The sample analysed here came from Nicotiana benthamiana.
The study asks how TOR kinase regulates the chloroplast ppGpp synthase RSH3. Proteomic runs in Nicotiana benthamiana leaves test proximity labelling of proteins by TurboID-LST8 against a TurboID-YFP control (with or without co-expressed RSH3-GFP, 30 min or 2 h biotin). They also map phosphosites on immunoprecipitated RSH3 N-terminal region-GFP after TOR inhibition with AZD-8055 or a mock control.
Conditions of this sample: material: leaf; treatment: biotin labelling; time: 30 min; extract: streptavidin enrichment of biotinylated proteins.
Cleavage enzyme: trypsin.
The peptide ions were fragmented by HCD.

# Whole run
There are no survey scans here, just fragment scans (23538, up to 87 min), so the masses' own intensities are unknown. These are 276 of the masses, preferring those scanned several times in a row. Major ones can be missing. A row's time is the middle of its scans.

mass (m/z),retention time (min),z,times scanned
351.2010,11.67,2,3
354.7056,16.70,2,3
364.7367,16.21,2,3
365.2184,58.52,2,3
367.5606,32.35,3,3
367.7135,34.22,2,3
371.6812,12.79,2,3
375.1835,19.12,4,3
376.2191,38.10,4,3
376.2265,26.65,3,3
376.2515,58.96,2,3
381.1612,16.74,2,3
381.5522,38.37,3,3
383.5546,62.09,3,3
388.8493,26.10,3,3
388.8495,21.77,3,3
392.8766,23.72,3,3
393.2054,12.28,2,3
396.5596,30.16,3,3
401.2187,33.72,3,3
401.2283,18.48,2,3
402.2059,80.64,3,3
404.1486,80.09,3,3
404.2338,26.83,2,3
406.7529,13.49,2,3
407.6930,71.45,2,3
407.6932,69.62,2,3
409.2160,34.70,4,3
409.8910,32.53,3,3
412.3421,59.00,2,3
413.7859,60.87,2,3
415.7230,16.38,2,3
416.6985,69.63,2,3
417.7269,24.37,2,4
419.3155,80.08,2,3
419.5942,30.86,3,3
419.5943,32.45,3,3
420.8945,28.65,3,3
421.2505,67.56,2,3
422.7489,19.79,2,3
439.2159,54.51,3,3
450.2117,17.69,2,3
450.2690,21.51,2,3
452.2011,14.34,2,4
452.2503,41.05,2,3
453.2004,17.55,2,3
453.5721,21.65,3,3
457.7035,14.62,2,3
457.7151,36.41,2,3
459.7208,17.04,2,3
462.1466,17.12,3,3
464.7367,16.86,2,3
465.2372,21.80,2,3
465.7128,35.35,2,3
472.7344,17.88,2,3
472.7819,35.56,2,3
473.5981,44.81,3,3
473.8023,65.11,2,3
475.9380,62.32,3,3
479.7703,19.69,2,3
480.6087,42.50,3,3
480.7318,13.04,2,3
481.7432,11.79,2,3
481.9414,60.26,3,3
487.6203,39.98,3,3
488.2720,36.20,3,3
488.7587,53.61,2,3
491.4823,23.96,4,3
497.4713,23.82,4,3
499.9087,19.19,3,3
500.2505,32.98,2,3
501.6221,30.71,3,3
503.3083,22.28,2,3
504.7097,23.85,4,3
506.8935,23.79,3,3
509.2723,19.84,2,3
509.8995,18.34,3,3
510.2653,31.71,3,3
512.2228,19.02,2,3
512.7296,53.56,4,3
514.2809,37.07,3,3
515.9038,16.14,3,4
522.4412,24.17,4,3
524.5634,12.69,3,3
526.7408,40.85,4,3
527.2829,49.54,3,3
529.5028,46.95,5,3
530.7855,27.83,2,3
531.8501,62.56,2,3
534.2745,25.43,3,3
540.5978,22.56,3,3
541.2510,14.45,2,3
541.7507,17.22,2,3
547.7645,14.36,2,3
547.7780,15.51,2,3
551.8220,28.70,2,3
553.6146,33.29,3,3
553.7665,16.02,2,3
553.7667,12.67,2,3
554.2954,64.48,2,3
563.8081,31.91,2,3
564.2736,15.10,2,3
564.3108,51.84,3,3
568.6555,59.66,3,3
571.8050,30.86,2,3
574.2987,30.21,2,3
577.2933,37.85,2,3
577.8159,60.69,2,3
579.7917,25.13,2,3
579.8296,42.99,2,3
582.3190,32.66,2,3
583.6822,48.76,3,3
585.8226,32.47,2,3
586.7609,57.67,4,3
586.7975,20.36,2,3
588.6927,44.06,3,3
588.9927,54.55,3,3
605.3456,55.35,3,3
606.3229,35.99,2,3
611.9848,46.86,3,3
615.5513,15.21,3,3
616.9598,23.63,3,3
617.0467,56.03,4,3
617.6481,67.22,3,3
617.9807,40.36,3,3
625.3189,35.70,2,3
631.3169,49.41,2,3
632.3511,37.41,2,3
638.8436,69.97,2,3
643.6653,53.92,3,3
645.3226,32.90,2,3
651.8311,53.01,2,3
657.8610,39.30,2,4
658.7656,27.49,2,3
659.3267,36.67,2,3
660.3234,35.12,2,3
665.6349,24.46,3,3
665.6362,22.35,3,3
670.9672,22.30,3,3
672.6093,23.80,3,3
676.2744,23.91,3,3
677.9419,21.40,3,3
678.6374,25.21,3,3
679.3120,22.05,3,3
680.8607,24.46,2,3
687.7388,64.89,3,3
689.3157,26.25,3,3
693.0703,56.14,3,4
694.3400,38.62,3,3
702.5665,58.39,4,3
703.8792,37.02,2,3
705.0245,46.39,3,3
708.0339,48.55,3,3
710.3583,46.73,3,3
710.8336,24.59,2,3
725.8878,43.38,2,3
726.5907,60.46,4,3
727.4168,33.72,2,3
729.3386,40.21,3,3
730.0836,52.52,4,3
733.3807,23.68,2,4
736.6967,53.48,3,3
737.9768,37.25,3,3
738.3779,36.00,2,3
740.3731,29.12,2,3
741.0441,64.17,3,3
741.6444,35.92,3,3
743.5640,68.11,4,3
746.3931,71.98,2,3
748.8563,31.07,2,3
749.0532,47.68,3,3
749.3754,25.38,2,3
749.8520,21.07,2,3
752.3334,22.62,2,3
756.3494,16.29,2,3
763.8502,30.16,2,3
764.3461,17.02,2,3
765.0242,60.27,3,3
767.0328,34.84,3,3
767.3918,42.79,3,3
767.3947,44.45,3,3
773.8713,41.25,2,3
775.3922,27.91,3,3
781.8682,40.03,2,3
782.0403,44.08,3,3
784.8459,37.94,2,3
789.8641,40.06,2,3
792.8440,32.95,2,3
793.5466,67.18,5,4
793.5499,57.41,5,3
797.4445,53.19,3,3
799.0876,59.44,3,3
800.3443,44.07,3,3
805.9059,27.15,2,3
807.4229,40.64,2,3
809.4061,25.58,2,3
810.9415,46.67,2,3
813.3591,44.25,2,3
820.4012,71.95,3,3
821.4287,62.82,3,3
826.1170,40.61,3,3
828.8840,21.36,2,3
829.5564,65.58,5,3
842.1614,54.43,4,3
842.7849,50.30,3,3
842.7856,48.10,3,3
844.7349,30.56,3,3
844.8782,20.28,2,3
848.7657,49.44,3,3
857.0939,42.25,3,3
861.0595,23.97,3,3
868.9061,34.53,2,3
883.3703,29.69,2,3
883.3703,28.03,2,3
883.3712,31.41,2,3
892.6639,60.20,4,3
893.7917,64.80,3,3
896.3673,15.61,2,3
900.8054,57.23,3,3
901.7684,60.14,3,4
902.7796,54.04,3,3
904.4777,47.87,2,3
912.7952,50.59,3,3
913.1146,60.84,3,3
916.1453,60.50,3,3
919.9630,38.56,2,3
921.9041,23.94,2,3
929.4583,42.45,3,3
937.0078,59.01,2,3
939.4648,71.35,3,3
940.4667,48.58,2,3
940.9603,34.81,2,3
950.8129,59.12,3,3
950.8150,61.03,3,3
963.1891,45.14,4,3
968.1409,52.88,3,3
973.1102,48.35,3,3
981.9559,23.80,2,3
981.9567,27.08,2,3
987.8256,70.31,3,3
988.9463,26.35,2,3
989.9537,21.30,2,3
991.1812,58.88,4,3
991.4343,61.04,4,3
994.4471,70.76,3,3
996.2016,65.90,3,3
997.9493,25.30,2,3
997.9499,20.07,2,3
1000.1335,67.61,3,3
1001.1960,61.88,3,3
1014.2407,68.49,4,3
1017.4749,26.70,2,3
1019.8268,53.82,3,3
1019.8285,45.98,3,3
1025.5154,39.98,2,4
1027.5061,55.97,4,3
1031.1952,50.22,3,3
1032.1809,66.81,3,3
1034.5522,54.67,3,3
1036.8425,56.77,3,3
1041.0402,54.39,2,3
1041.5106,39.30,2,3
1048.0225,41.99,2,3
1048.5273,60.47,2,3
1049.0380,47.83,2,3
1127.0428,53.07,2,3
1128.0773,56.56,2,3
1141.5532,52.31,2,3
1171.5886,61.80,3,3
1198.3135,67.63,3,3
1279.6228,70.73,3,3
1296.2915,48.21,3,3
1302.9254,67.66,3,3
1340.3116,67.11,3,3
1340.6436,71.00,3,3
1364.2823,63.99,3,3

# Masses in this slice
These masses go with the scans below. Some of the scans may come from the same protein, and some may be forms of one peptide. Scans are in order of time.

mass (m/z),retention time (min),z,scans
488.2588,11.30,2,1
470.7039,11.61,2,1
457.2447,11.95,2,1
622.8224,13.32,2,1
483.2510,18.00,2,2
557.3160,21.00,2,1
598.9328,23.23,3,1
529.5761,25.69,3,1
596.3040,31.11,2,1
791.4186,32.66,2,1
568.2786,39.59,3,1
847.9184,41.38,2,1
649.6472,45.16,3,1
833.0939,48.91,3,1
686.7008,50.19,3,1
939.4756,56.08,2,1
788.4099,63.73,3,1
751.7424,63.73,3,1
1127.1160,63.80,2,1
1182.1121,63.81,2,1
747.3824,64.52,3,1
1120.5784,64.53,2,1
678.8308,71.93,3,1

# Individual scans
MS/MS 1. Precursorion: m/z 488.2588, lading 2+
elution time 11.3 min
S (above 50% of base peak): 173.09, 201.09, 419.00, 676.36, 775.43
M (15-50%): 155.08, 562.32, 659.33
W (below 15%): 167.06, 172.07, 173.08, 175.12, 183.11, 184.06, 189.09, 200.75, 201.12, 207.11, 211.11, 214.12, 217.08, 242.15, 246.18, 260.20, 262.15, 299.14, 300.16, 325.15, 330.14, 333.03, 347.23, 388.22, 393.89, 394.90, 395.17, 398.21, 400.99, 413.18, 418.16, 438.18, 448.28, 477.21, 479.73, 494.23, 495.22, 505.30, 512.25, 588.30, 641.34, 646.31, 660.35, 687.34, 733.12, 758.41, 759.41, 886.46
Peak labels:
246.18,y2 +VK
347.23,y3 +T
448.28,y4 +T
505.30,y5 +G
562.32,y6 +G
676.36,y7 +N
775.43,y8 +V
388.22,y8(2+)
201.09,b2 +AE
300.16,b3 +V
659.33,y7-NH3
758.41,y8-NH3
173.09,a2
172.07,internal NG
183.11,internal TV-H2O
201.12,internal TV
214.12,internal VN
330.14,internal NGGT
Candidates, best first:
* AEVNGGTTVK (prob. 99%)
Protein: Large ribosomal subunit protein uL22c (rpl22, Q3C1L5, Nicotiana sylvestris)

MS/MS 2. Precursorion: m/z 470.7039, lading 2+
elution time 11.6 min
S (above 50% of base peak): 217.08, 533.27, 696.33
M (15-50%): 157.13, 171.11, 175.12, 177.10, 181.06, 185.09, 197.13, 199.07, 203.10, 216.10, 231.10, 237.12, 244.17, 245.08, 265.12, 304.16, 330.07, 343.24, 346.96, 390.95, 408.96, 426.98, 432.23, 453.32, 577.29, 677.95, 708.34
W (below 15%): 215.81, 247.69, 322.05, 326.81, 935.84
Peak labels:
175.12,y1 +R
304.16,y2 +E
432.23,y3 +Q
533.27,y4 +T
696.33,y5 +Y
245.08,b2 +DE
217.08,a2
Candidates, best first:
* DEYTQER (prob. 99%)
Protein: Succinate dehydrogenase [ubiquinone] iron-sulfur subunit, mitochondrial (LOC104246486, A0A1U7YF66, Nicotiana sylvestris)

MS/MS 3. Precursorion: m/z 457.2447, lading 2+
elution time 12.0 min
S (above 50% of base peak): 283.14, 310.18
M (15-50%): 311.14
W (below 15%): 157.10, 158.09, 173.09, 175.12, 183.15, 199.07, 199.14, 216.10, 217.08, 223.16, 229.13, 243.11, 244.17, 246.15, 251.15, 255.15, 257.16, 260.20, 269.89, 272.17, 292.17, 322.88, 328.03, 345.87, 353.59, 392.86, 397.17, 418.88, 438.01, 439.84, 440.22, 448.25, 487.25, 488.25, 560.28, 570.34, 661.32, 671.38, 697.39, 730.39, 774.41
Peak labels: no assignments
Candidates, best first: not identified

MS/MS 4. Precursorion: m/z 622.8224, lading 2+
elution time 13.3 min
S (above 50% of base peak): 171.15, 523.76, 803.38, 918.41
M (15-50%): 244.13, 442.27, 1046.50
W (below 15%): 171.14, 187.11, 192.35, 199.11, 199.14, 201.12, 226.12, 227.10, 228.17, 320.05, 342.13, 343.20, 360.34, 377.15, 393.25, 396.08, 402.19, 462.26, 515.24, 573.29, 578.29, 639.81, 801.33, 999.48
Peak labels:
462.26,y4
803.38,y7 +PED
402.19,y7(2+)
918.41,y8 +D
1046.50,y9 +K
523.76,y9(2+)
573.29,y10(2+) +V
199.14,b2 +VV
442.27,b4 +KD
228.17,y2-H2O
515.24,y9-NH3(2+)
171.15,a2
187.11,internal SV
199.11,internal PE-CO
227.10,internal PE
244.13,internal KD
342.13,internal DPE
343.20,internal VKD
Candidates, best first:
* VVKDPEDESVK (prob. 99%)
Protein: Endoplasmin homolog (LOC104238753, A0A1U7XKW4, Nicotiana sylvestris)

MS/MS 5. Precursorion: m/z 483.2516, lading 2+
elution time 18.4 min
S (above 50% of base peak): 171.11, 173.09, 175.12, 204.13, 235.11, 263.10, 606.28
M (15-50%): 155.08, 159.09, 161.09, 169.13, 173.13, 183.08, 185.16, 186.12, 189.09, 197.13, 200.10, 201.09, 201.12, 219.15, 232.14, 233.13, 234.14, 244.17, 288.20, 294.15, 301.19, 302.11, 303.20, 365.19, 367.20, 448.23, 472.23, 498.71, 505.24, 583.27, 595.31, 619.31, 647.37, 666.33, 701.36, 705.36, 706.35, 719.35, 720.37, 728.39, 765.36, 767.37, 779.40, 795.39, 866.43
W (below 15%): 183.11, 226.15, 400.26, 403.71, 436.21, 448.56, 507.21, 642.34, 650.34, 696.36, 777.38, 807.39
Peak labels: no assignments
Candidates, best first: not identified

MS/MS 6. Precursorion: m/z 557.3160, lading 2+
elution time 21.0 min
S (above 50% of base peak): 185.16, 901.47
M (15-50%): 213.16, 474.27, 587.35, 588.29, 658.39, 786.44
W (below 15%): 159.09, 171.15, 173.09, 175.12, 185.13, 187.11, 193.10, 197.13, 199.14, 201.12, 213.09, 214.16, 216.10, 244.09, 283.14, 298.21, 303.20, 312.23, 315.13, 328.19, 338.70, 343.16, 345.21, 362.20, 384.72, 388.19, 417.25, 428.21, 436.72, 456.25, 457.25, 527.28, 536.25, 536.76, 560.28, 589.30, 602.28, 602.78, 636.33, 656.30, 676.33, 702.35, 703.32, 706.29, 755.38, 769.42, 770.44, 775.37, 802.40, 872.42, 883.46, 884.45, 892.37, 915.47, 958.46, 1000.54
Peak labels:
303.20,y3 +GVK
417.25,y4 +N
474.27,y5 +G
587.35,y6 +L
658.39,y7 +A
786.44,y8 +Q
901.47,y9 +D
1000.54,y10 +V
213.16,b2 +LV
328.19,b3 +D
456.25,b4 +Q
527.28,b5 +A
769.42,y8-NH3
883.46,y9-H2O
884.45,y9-NH3
185.16,a2
185.13,internal AL
216.10,internal DQ-CO
244.09,internal DQ
315.13,internal DQA
343.16,internal VDQ
428.21,internal DQAL
Candidates, best first:
* LVDQALGNGVK (prob. 99%)
Protein: Haloacid dehalogenase-like hydrolase domain-containing protein At3g48420 (LOC104238432, A0A1U7XN87, Nicotiana sylvestris)

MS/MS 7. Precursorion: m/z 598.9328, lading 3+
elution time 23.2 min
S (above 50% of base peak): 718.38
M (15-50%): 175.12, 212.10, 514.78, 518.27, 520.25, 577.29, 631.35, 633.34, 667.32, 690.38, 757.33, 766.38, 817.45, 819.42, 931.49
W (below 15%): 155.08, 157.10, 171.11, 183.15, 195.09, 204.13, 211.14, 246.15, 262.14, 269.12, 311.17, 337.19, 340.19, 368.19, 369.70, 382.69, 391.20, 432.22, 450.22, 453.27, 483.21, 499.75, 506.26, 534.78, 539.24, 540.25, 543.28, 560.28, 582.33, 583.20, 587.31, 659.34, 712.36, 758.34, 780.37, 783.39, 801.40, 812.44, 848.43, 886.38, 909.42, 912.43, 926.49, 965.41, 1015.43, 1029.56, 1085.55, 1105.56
Peak labels:
450.22,y4
757.33,y7 +GSY
886.38,y8 +E
1015.43,y9 +E
520.25,b4
633.34,b5 +L
780.37,b6 +M[Oxidation]
909.42,b7 +E
539.24,b9-H2O(2+)
Candidates, best first:
* RFTDLM[Oxidation]EEGSYSSEK (prob. 90%)
Protein: a variant or close relative of Cinnamoyl-CoA reductase 2-like (LOC104231439, A0A1U7WZC0, Nicotiana sylvestris)
Probably co-isolated: IGPNVSISANAR (2+, m/z 599.83): b2 171.11, y1 175.12, y2 246.15, y5 518.27, y6 631.35, y7 718.38, y8 817.45, y9 931.49

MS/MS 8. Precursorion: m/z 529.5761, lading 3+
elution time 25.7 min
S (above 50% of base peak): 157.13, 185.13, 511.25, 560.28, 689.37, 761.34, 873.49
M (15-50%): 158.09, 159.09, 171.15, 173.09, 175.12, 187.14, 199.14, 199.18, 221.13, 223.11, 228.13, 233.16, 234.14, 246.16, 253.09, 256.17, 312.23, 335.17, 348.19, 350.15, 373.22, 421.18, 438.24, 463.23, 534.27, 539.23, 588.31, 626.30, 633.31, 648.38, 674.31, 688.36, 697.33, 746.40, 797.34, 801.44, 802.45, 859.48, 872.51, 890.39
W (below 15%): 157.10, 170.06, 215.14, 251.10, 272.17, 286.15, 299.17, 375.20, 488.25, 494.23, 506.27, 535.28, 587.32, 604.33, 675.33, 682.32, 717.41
Peak labels:
234.14,y2 +SK
348.19,y3 +N
511.25,y4 +Y
674.31,y5 +Y
761.34,y6 +S
890.39,y7 +E
421.18,b4
534.27,b5 +L
697.33,b6 +Y
494.23,y4-NH3
506.27,a5
350.15,internal PHD
463.23,internal PHDL
626.30,internal PHDLY
Candidates, best first:
* APHDLYESYYNSK (prob. 99%)
Protein: a variant or close relative of Endoplasmin homolog (LOC104238753, A0A1U7XKW4, Nicotiana sylvestris)
Probably co-isolated: AIALTVDTPR (2+, m/z 528.81): y1 175.12, b2 185.13, b3 256.17, y2 272.17, y3 373.22, y4 488.25, y5 587.32, y6 688.36, y7 801.44

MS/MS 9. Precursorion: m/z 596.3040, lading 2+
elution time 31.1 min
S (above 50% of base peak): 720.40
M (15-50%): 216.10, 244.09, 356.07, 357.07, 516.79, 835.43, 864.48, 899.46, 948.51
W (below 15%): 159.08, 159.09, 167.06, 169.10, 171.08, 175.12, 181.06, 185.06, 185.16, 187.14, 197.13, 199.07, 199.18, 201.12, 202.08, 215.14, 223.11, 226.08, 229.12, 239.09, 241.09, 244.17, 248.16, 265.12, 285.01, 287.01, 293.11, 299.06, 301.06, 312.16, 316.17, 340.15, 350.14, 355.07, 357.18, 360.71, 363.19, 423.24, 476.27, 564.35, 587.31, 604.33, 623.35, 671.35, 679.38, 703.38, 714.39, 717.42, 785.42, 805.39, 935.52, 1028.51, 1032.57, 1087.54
Peak labels:
175.12,y1 +R
423.24,y3 +TF
623.35,y5 +SL
720.40,y6 +P
360.71,y6(2+)
835.43,y7 +D
948.51,y8 +I
244.09,b2 +NE
357.18,b3 +I
703.38,y6-NH3
226.08,b2-H2O
340.15,b3-NH3
216.10,a2
187.14,internal LT-CO
197.13,internal LT-H2O
201.12,internal SL
215.14,internal LT
229.12,internal ID
Candidates, best first:
* NEIDPSLTFR (prob. 99%)
Protein: Succinate dehydrogenase [ubiquinone] iron-sulfur subunit, mitochondrial (LOC104246486, A0A1U7YF66, Nicotiana sylvestris)
Probably co-isolated: SAPAFIQLDTK (2+, m/z 595.82): b2 159.08, y2 248.16, y3 363.19, y4 476.27, y5 604.33, y6 717.42, y7 864.48, y8 935.52, y9 1032.57

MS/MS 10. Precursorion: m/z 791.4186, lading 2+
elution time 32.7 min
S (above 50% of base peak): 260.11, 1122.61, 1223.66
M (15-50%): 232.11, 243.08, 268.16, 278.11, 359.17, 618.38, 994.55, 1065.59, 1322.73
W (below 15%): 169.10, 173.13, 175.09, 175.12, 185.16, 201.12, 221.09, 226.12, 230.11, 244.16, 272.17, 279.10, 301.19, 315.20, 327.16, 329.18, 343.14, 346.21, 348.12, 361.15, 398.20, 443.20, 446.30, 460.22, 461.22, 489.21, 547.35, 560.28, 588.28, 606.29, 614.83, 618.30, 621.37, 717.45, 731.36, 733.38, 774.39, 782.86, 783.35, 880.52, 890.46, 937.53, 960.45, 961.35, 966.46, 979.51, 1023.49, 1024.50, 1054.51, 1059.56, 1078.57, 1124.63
Peak labels:
446.30,y4
547.35,y5 +T
618.38,y6 +A
717.45,y7 +V
880.52,y8 +Y
937.53,y9 +G
994.55,y10 +G
1065.59,y11 +A
1122.61,y12 +G
1223.66,y13 +T
1322.73,y14 +V
260.11,b2 +VC[Carbamidomethyl]
359.17,b3 +V
460.22,b4 +T
588.28,b6 +GA
232.11,a2
560.28,a6
173.13,internal VT-CO
201.12,internal VT
221.09,internal GY
230.11,internal TGA
278.11,internal GGY
329.18,internal VTGA
343.14,internal C[Carbamidomethyl]VT-H2O
361.15,internal C[Carbamidomethyl]VT
Candidates, best first:
* VC[Carbamidomethyl]VTGAGGYVATSLVK (prob. 99%)
Protein: Cinnamoyl-CoA reductase 2-like (LOC104231439, A0A1U7WZC0, Nicotiana sylvestris)

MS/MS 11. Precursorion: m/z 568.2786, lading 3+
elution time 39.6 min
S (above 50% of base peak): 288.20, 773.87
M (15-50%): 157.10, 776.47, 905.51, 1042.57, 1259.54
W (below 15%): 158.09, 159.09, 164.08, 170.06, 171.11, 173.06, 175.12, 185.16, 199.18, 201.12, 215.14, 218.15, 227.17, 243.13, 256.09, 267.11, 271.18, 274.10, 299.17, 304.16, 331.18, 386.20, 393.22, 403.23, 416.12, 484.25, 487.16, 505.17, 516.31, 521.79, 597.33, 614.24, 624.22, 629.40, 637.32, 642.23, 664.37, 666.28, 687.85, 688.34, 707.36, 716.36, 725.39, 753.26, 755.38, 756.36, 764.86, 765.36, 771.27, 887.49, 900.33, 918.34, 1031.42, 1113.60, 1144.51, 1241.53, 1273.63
Peak labels: no assignments
Candidates, best first: not identified

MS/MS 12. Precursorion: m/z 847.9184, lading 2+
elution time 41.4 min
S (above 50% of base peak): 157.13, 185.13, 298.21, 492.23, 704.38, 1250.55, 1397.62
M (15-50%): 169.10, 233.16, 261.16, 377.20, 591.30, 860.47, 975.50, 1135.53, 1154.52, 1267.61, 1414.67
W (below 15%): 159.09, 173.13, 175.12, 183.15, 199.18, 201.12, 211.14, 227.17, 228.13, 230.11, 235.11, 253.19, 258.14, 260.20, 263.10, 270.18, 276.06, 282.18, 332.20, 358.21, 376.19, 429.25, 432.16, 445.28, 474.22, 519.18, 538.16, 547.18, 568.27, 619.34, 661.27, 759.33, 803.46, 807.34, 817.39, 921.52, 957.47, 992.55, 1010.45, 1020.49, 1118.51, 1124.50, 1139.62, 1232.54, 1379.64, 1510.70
Peak labels:
377.20,y3 +TEK
492.23,y4 +D
591.30,y5 +V
704.38,y6 +L
860.47,y8 +GV
975.50,y9 +D
1135.53,y10 +C[Carbamidomethyl]
568.27,y10(2+)
1250.55,y11 +D
1397.62,y12 +F
1510.70,y13 +L
185.13,b2 +AL
298.21,b3 +L
445.28,b4 +F
258.14,y2-H2O
474.22,y4-H2O
1118.51,y10-NH3
1232.54,y11-H2O
157.13,a2
199.18,internal LL-CO
227.17,internal LL
233.16,internal LF-CO
235.11,internal FD-CO
261.16,internal LF
263.10,internal FD
270.18,internal GVL
276.06,internal DC[Carbamidomethyl]
376.19,internal LFD
432.16,internal C[Carbamidomethyl]DGV
538.16,internal FDC[Carbamidomethyl]D
Candidates, best first:
* ALLFDC[Carbamidomethyl]DGVLVDTEK (prob. 99%)
Protein: Haloacid dehalogenase-like hydrolase domain-containing protein At3g48420 (LOC104238432, A0A1U7XN87, Nicotiana sylvestris)

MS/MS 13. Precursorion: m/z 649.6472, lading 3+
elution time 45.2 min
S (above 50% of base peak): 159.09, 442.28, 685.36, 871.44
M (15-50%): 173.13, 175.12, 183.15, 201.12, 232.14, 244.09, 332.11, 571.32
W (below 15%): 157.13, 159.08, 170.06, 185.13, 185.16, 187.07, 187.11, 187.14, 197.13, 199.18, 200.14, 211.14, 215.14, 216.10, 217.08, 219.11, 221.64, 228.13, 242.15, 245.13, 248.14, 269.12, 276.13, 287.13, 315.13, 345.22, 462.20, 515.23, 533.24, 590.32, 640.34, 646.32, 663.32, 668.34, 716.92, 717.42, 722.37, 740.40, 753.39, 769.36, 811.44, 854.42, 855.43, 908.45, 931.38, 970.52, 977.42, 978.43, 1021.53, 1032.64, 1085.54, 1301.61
Peak labels:
175.12,y1 +R
232.14,y2 +G
345.22,y3 +L
442.28,y4 +P
221.64,y4(2+)
571.32,y5 +E
685.36,y6 +N
871.44,y7 +W
970.52,y8 +V
1085.54,y9 +D
1301.61,y11 +SE
187.07,b2 +AD
244.09,b3 +G
315.13,b4 +A
462.20,b5 +F
533.24,b6 +A
646.32,b7 +I
977.42,b10 +SED
668.34,y6-NH3
854.42,y7-NH3
515.23,b6-H2O
159.08,a2
216.10,a3
287.13,a4
157.13,internal AI-CO
173.13,internal IS-CO
183.15,internal PL-CO
185.13,internal AI
201.12,internal IS
211.14,internal PL
217.08,internal SE
219.11,internal AF
276.13,internal GAF
332.11,internal SED
159.09,imm. W
978.43,b10 isotope
Candidates, best first:
* ADGAFAISEDVWNEPLGR (prob. 99%)
Protein: Endoplasmin homolog (LOC104238753, A0A1U7XKW4, Nicotiana sylvestris)

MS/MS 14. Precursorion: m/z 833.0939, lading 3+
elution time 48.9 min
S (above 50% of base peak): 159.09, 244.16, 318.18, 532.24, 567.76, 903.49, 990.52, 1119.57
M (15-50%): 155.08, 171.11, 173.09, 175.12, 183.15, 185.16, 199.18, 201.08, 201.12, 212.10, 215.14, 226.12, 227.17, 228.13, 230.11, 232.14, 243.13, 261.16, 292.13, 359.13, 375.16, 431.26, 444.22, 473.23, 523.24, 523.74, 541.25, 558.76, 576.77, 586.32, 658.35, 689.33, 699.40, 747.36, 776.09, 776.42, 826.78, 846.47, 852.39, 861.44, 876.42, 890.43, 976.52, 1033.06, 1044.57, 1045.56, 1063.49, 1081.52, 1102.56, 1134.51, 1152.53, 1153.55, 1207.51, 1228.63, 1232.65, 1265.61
Peak labels:
244.16,y2 +PK
473.23,y4 +ND
586.32,y5 +L
699.40,y6 +L
846.47,y7 +F
903.49,y8 +G
990.52,y9 +S
1119.57,y10 +E
1232.65,y11 +L
230.11,b2 +QT
689.33,b6
852.39,b7 +Y
1152.53,b10 +QTA
1265.61,b11 +L
212.10,b2-H2O
1063.49,b9-H2O
1134.51,b10-H2O
292.13,internal SGF
318.18,internal GFL
431.26,internal GFLL
Candidates, best first:
* QTAQLM[Oxidation]YQTALLESGFLLNDPK (prob. 99%)
Protein: Endoplasmin homolog (LOC104238753, A0A1U7XKW4, Nicotiana sylvestris)

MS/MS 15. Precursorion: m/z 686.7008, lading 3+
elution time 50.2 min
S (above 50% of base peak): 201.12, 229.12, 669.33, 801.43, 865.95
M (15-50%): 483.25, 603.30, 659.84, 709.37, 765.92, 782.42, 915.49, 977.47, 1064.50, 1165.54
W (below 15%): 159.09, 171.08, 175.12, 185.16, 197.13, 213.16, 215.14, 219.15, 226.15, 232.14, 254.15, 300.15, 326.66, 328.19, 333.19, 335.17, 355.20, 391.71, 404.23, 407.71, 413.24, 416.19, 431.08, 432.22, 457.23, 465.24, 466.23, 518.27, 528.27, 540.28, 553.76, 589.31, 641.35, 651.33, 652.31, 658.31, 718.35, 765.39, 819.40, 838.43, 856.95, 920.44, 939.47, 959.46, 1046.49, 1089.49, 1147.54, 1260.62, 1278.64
Peak labels: no assignments
Candidates, best first: no confident match

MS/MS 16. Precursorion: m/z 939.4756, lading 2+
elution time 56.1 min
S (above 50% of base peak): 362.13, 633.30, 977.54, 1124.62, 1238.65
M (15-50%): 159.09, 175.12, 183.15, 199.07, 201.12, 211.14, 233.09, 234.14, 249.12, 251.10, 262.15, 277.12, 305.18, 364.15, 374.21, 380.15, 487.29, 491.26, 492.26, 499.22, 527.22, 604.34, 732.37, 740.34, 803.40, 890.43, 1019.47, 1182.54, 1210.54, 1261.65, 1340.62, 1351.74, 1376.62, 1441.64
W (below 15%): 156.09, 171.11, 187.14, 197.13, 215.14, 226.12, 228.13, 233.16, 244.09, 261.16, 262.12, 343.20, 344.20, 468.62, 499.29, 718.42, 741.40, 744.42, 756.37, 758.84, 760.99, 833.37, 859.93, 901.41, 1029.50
Peak labels:
234.14,y2 +SK
305.18,y3 +A
491.26,y4 +W
604.34,y5 +L
977.54,y8 +PIY
1124.62,y9 +F
1238.65,y10 +N
1351.74,y11 +I
251.10,b2 +YS
380.15,b3 +E
527.22,b4 +F
901.41,b7 +INF
741.40,y12-NH3(2+)
233.09,b2-H2O
362.13,b3-H2O
499.22,a4
364.15,internal SEF
374.21,internal PIY
487.29,internal PIYL
159.09,imm. W
Candidates, best first:
* YSEFINFPIYLWASK (prob. 99%)
Protein: Endoplasmin homolog (LOC104238753, A0A1U7XKW4, Nicotiana sylvestris)

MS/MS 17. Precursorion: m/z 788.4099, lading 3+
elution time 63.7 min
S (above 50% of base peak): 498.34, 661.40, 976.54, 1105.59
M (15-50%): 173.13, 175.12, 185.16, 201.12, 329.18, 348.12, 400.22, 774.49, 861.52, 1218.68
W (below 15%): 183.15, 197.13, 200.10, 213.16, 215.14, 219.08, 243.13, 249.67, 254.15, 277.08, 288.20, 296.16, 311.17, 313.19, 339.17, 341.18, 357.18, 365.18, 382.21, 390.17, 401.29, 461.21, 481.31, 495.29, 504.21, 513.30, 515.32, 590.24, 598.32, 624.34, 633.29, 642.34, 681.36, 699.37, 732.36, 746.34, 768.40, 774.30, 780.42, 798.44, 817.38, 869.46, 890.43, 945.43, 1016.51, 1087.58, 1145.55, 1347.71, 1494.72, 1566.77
Peak labels:
175.12,y1 +R
288.20,y2 +L
401.29,y3 +L
498.34,y4 +P
249.67,y4(2+)
661.40,y5 +Y
774.49,y6 +L
861.52,y7 +S
976.54,y8 +D
1105.59,y9 +E
1218.68,y10 +L
1347.71,y11 +E
201.12,b2 +SI
329.18,b3 +Q
400.22,b4 +A
513.30,b5 +L
642.34,b6 +E
699.37,b7 +G
798.44,b8 +V
869.46,b9 +A
1016.51,b10 +M[Oxidation]
1145.55,b11 +E
481.31,y4-NH3
1087.58,y9-H2O
311.17,b3-H2O
382.21,b4-H2O
495.29,b5-H2O
624.34,b6-H2O
681.36,b7-H2O
780.42,b8-H2O
173.13,a2
200.10,internal QA
215.14,internal LE-CO
219.08,internal AM[Oxidation]
243.13,internal LE
277.08,internal M[Oxidation]E
313.19,internal IQA
348.12,internal AM[Oxidation]E
357.18,internal EGVA
390.17,internal M[Oxidation]EL
461.21,internal AM[Oxidation]EL
Candidates, best first:
* SIQALEGVAM[Oxidation]ELEDSLYPLLR (prob. 99%)
Protein: Malate dehydrogenase [NADP], chloroplastic (LOC104222455, A0A1U7WCP6, Nicotiana sylvestris)

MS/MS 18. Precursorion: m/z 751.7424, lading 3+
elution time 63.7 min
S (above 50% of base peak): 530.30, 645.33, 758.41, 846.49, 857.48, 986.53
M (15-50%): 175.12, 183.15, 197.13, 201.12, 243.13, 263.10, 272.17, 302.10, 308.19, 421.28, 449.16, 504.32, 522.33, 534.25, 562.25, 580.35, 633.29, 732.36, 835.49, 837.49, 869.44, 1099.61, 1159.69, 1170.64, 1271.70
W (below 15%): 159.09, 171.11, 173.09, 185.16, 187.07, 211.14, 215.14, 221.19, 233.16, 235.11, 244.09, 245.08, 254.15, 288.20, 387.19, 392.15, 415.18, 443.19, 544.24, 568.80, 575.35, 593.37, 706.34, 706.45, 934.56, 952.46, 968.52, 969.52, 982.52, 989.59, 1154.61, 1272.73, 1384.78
Peak labels:
175.12,y1 +R
288.20,y2 +I
530.30,y4 +NQ
645.33,y5 +D
758.41,y6 +L
857.48,y7 +V
986.53,y8 +E
1099.61,y9 +L
1170.64,y10 +A
1271.70,y11 +T
1384.78,y12 +L
846.49,y15(2+) +PPI
263.10,b2 +FD
392.15,b3 +E
449.16,b4 +G
562.25,b5 +L
869.44,b8 +PPI
982.52,b9 +L
1154.61,b11 +TA
968.52,y8-H2O
837.49,y15-H2O(2+)
544.24,b5-H2O
235.11,a2
534.25,a5
171.11,internal GL
173.09,internal TA
183.15,internal LP-CO
187.07,internal EG
197.13,internal LT-H2O
211.14,internal LP
215.14,internal LT
243.13,internal LE
245.08,internal DE
302.10,internal DEG
308.19,internal LPP
415.18,internal DEGL
421.28,internal LPPI
522.33,internal PPILT
593.37,internal PPILTA
Candidates, best first:
* FDEGLPPILTALEVLDNQIR (prob. 99%)
Protein: ATP synthase subunit beta (LOC104222954, A0A1U7W1V5, Nicotiana sylvestris)

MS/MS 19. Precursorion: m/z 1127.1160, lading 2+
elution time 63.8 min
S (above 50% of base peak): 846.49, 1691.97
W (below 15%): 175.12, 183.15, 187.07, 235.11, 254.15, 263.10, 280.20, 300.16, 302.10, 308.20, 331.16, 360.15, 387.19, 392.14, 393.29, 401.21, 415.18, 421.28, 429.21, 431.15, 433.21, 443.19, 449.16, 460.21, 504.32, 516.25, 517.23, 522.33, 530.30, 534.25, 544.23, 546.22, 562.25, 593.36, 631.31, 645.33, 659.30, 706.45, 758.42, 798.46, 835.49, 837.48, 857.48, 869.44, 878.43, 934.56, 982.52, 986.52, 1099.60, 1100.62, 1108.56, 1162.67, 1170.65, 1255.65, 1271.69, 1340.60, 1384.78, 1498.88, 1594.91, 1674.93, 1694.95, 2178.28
Same neutral mass as scan 18, in a different charge state and at about the same time. Recurring here: scan 18's y6, y7, y8, y9, y10, y11, y12 and y15(2+).
Peak labels:
175.12,y1 +R
530.30,y4 +NQI
645.33,y5 +D
758.42,y6 +L
857.48,y7 +V
986.52,y8 +E
1099.60,y9 +L
1170.65,y10 +A
1271.69,y11 +T
1384.78,y12 +L
1594.91,y14 +PI
1691.97,y15 +P
846.49,y15(2+)
263.10,b2 +FD
392.14,b3 +E
449.16,b4 +G
562.25,b5 +L
659.30,b6 +P
869.44,b8 +PI
982.52,b9 +L
1674.93,y15-NH3
837.48,y15-H2O(2+)
431.15,b4-H2O
235.11,a2
534.25,a5
631.31,a6
187.07,internal EG
300.16,internal EGL
302.10,internal DEG
308.20,internal LPP
415.18,internal DEGL
421.28,internal LPPI
522.33,internal PPILT
593.36,internal PPILTA
Candidates, best first:
* FDEGLPPILTALEVLDNQIR (prob. 90%)
Protein: ATP synthase subunit beta (LOC104222954, A0A1U7W1V5, Nicotiana sylvestris)

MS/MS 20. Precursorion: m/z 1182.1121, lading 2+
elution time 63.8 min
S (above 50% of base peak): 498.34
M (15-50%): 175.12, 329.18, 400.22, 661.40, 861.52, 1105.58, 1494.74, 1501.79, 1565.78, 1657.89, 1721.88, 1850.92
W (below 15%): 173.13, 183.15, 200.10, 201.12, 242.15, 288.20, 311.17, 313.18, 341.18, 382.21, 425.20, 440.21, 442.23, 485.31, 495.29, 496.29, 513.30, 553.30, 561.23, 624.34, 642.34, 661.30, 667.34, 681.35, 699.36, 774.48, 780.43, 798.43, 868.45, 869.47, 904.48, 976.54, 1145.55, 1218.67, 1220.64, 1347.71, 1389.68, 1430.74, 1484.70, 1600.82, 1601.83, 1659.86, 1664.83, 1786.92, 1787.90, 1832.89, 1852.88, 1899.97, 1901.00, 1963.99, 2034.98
The same neutral mass as scan 17, at another charge and at about the same time. Shared peaks include scan 17's y4, y5, y6, y7, y8, y9, y10 and y11.
Peak labels:
175.12,y1 +R
288.20,y2 +L
498.34,y4 +PL
661.40,y5 +Y
774.48,y6 +L
861.52,y7 +S
976.54,y8 +D
1105.58,y9 +E
1218.67,y10 +L
1347.71,y11 +E
1494.74,y12 +M[Oxidation]
1565.78,y13 +A
1664.83,y14 +V
1721.88,y15 +G
1850.92,y16 +E
1963.99,y17 +L
201.12,b2 +SI
329.18,b3 +Q
400.22,b4 +A
513.30,b5 +L
642.34,b6 +E
699.36,b7 +G
798.43,b8 +V
869.47,b9 +A
1145.55,b11 +M[Oxidation]E
1501.79,y13-CH4SO
1786.92,y16-CH4SO
1832.89,y16-H2O
311.17,b3-H2O
382.21,b4-H2O
495.29,b5-H2O
624.34,b6-H2O
681.35,b7-H2O
780.43,b8-H2O
1484.70,b14-H2O
173.13,a2
200.10,internal QA
242.15,internal IQ
313.18,internal IQA
442.23,internal QALE
Candidates, best first:
* SIQALEGVAM[Oxidation]ELEDSLYPLLR (prob. 99%)
Protein: Malate dehydrogenase [NADP], chloroplastic (LOC104222455, A0A1U7WCP6, Nicotiana sylvestris)

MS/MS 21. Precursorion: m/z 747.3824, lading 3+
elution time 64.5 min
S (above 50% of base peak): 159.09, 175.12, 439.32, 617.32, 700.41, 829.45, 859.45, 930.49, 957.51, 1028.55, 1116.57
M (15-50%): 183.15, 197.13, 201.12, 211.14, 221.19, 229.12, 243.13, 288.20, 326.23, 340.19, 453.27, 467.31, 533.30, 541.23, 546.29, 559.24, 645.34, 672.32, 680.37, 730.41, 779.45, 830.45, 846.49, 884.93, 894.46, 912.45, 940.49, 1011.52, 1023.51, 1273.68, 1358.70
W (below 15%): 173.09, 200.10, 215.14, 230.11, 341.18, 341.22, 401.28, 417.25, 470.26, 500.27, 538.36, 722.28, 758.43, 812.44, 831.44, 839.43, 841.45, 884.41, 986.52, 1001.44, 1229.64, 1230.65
Peak labels:
175.12,y1 +R
288.20,y2 +I
417.25,y3 +E
546.29,y4 +E
617.32,y5 +A
730.41,y6 +I
859.45,y7 +E
930.49,y8 +A
1116.57,y9 +W
1229.64,y10 +I
1358.70,y11 +E
841.45,y14(2+) +LPI
559.24,b6
672.32,b7 +L
541.23,b6-H2O
340.19,internal PIE
453.27,internal LPIE
159.09,imm. W
1230.65,y10 isotope
Candidates, best first:
* GDADSLLPIEIWAEIAEEIR (prob. 90%)
Protein: Uncharacterized protein LOC104248003 (LOC104248003, A0A1U7YKG7, Nicotiana sylvestris)

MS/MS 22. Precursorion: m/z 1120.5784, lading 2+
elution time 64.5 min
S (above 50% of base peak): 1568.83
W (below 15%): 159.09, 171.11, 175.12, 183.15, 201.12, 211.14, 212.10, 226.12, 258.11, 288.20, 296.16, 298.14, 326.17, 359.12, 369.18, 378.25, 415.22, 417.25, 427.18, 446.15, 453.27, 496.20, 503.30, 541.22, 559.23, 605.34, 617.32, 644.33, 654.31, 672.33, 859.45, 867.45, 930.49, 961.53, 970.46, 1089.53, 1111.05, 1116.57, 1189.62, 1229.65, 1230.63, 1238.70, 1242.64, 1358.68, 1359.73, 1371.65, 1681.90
The same neutral mass as scan 21, in a different charge state and at about the same time. The peaks in common include that scan's y2, y3, y5, y7, y8, y9, y10 and y11.
Peak labels:
175.12,y1 +R
288.20,y2 +I
417.25,y3 +E
617.32,y5 +AE
859.45,y7 +EI
930.49,y8 +A
1116.57,y9 +W
1229.65,y10 +I
1358.68,y11 +E
1568.83,y13 +PI
1681.90,y14 +L
359.12,b4
446.15,b5 +S
559.23,b6 +L
672.33,b7 +L
541.22,b6-H2O
654.31,b7-H2O
644.33,a7
183.15,internal LP-CO
201.12,internal SL
211.14,internal LP
159.09,imm. W
Candidates, best first:
* GDADSLLPIEIWAEIAEEIR (prob. 99%)
Protein: Uncharacterized protein LOC104248003 (LOC104248003, A0A1U7YKG7, Nicotiana sylvestris)

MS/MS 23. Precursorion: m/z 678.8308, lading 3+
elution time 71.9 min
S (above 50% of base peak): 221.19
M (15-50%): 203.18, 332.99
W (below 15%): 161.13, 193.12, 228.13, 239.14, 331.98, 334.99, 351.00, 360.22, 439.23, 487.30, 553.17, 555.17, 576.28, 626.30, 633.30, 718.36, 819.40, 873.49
Peak labels: no assignments
Candidates, best first: no reliable match

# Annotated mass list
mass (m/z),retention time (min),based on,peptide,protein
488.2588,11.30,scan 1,AEVNGGTTVK,rpl22
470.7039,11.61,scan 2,DEYTQER,"Succinate dehydrogenase [ubiquinone] iron-sulfur subunit, mitochondrial (A0A1U7YF66)"
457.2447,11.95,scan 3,no label,-
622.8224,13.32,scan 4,VVKDPEDESVK,Endoplasmin homolog (A0A1U7XKW4)
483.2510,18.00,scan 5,no label,-
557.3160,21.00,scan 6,LVDQALGNGVK,Haloacid dehalogenase-like hydrolase domain-containing protein At3g48420 (A0A1U7XN87)
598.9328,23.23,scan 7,RFTDLM[Oxidation]EEGSYSSEK,a variant or close relative of Cinnamoyl-CoA reductase 2-like (A0A1U7WZC0)
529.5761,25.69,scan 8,APHDLYESYYNSK,a variant or close relative of Endoplasmin homolog (A0A1U7XKW4)
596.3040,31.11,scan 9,NEIDPSLTFR,"Succinate dehydrogenase [ubiquinone] iron-sulfur subunit, mitochondrial (A0A1U7YF66)"
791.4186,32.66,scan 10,VC[Carbamidomethyl]VTGAGGYVATSLVK,Cinnamoyl-CoA reductase 2-like (A0A1U7WZC0)
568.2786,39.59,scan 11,no label,-
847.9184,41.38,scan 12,ALLFDC[Carbamidomethyl]DGVLVDTEK,Haloacid dehalogenase-like hydrolase domain-containing protein At3g48420 (A0A1U7XN87)
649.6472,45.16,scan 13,ADGAFAISEDVWNEPLGR,Endoplasmin homolog (A0A1U7XKW4)
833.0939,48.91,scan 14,QTAQLM[Oxidation]YQTALLESGFLLNDPK,Endoplasmin homolog (A0A1U7XKW4)
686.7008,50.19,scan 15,no label,-
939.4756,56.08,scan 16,YSEFINFPIYLWASK,Endoplasmin homolog (A0A1U7XKW4)
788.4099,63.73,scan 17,SIQALEGVAM[Oxidation]ELEDSLYPLLR,"Malate dehydrogenase [NADP], chloroplastic (A0A1U7WCP6)"
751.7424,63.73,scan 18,FDEGLPPILTALEVLDNQIR,ATP synthase subunit beta (A0A1U7W1V5)
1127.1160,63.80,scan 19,FDEGLPPILTALEVLDNQIR,ATP synthase subunit beta (A0A1U7W1V5)
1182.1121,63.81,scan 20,SIQALEGVAM[Oxidation]ELEDSLYPLLR,"Malate dehydrogenase [NADP], chloroplastic (A0A1U7WCP6)"
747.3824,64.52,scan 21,GDADSLLPIEIWAEIAEEIR,Uncharacterized protein LOC104248003 (A0A1U7YKG7)
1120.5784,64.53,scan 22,GDADSLLPIEIWAEIAEEIR,Uncharacterized protein LOC104248003 (A0A1U7YKG7)
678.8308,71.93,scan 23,no label,-

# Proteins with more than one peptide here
- Scans 2 and 9: 2 peptides of Succinate dehydrogenase [ubiquinone] iron-sulfur subunit, mitochondrial (LOC104246486, A0A1U7YF66, Nicotiana sylvestris). These scans cover residues 85-94 and 226-232 of its 275 residues.
- Scans 4, 8, 13, 14 and 16: 5 peptides of Endoplasmin homolog (LOC104238753, A0A1U7XKW4, Nicotiana sylvestris) or of its close relatives.
- Scans 6 and 12: 2 peptides of Haloacid dehalogenase-like hydrolase domain-containing protein At3g48420 (LOC104238432, A0A1U7XN87, Nicotiana sylvestris). These scans cover residues 76-90 and 181-191 of its 317 residues.
- Scans 7 and 10: 2 peptides of Cinnamoyl-CoA reductase 2-like (LOC104231439, A0A1U7WZC0, Nicotiana sylvestris) or of its close relatives.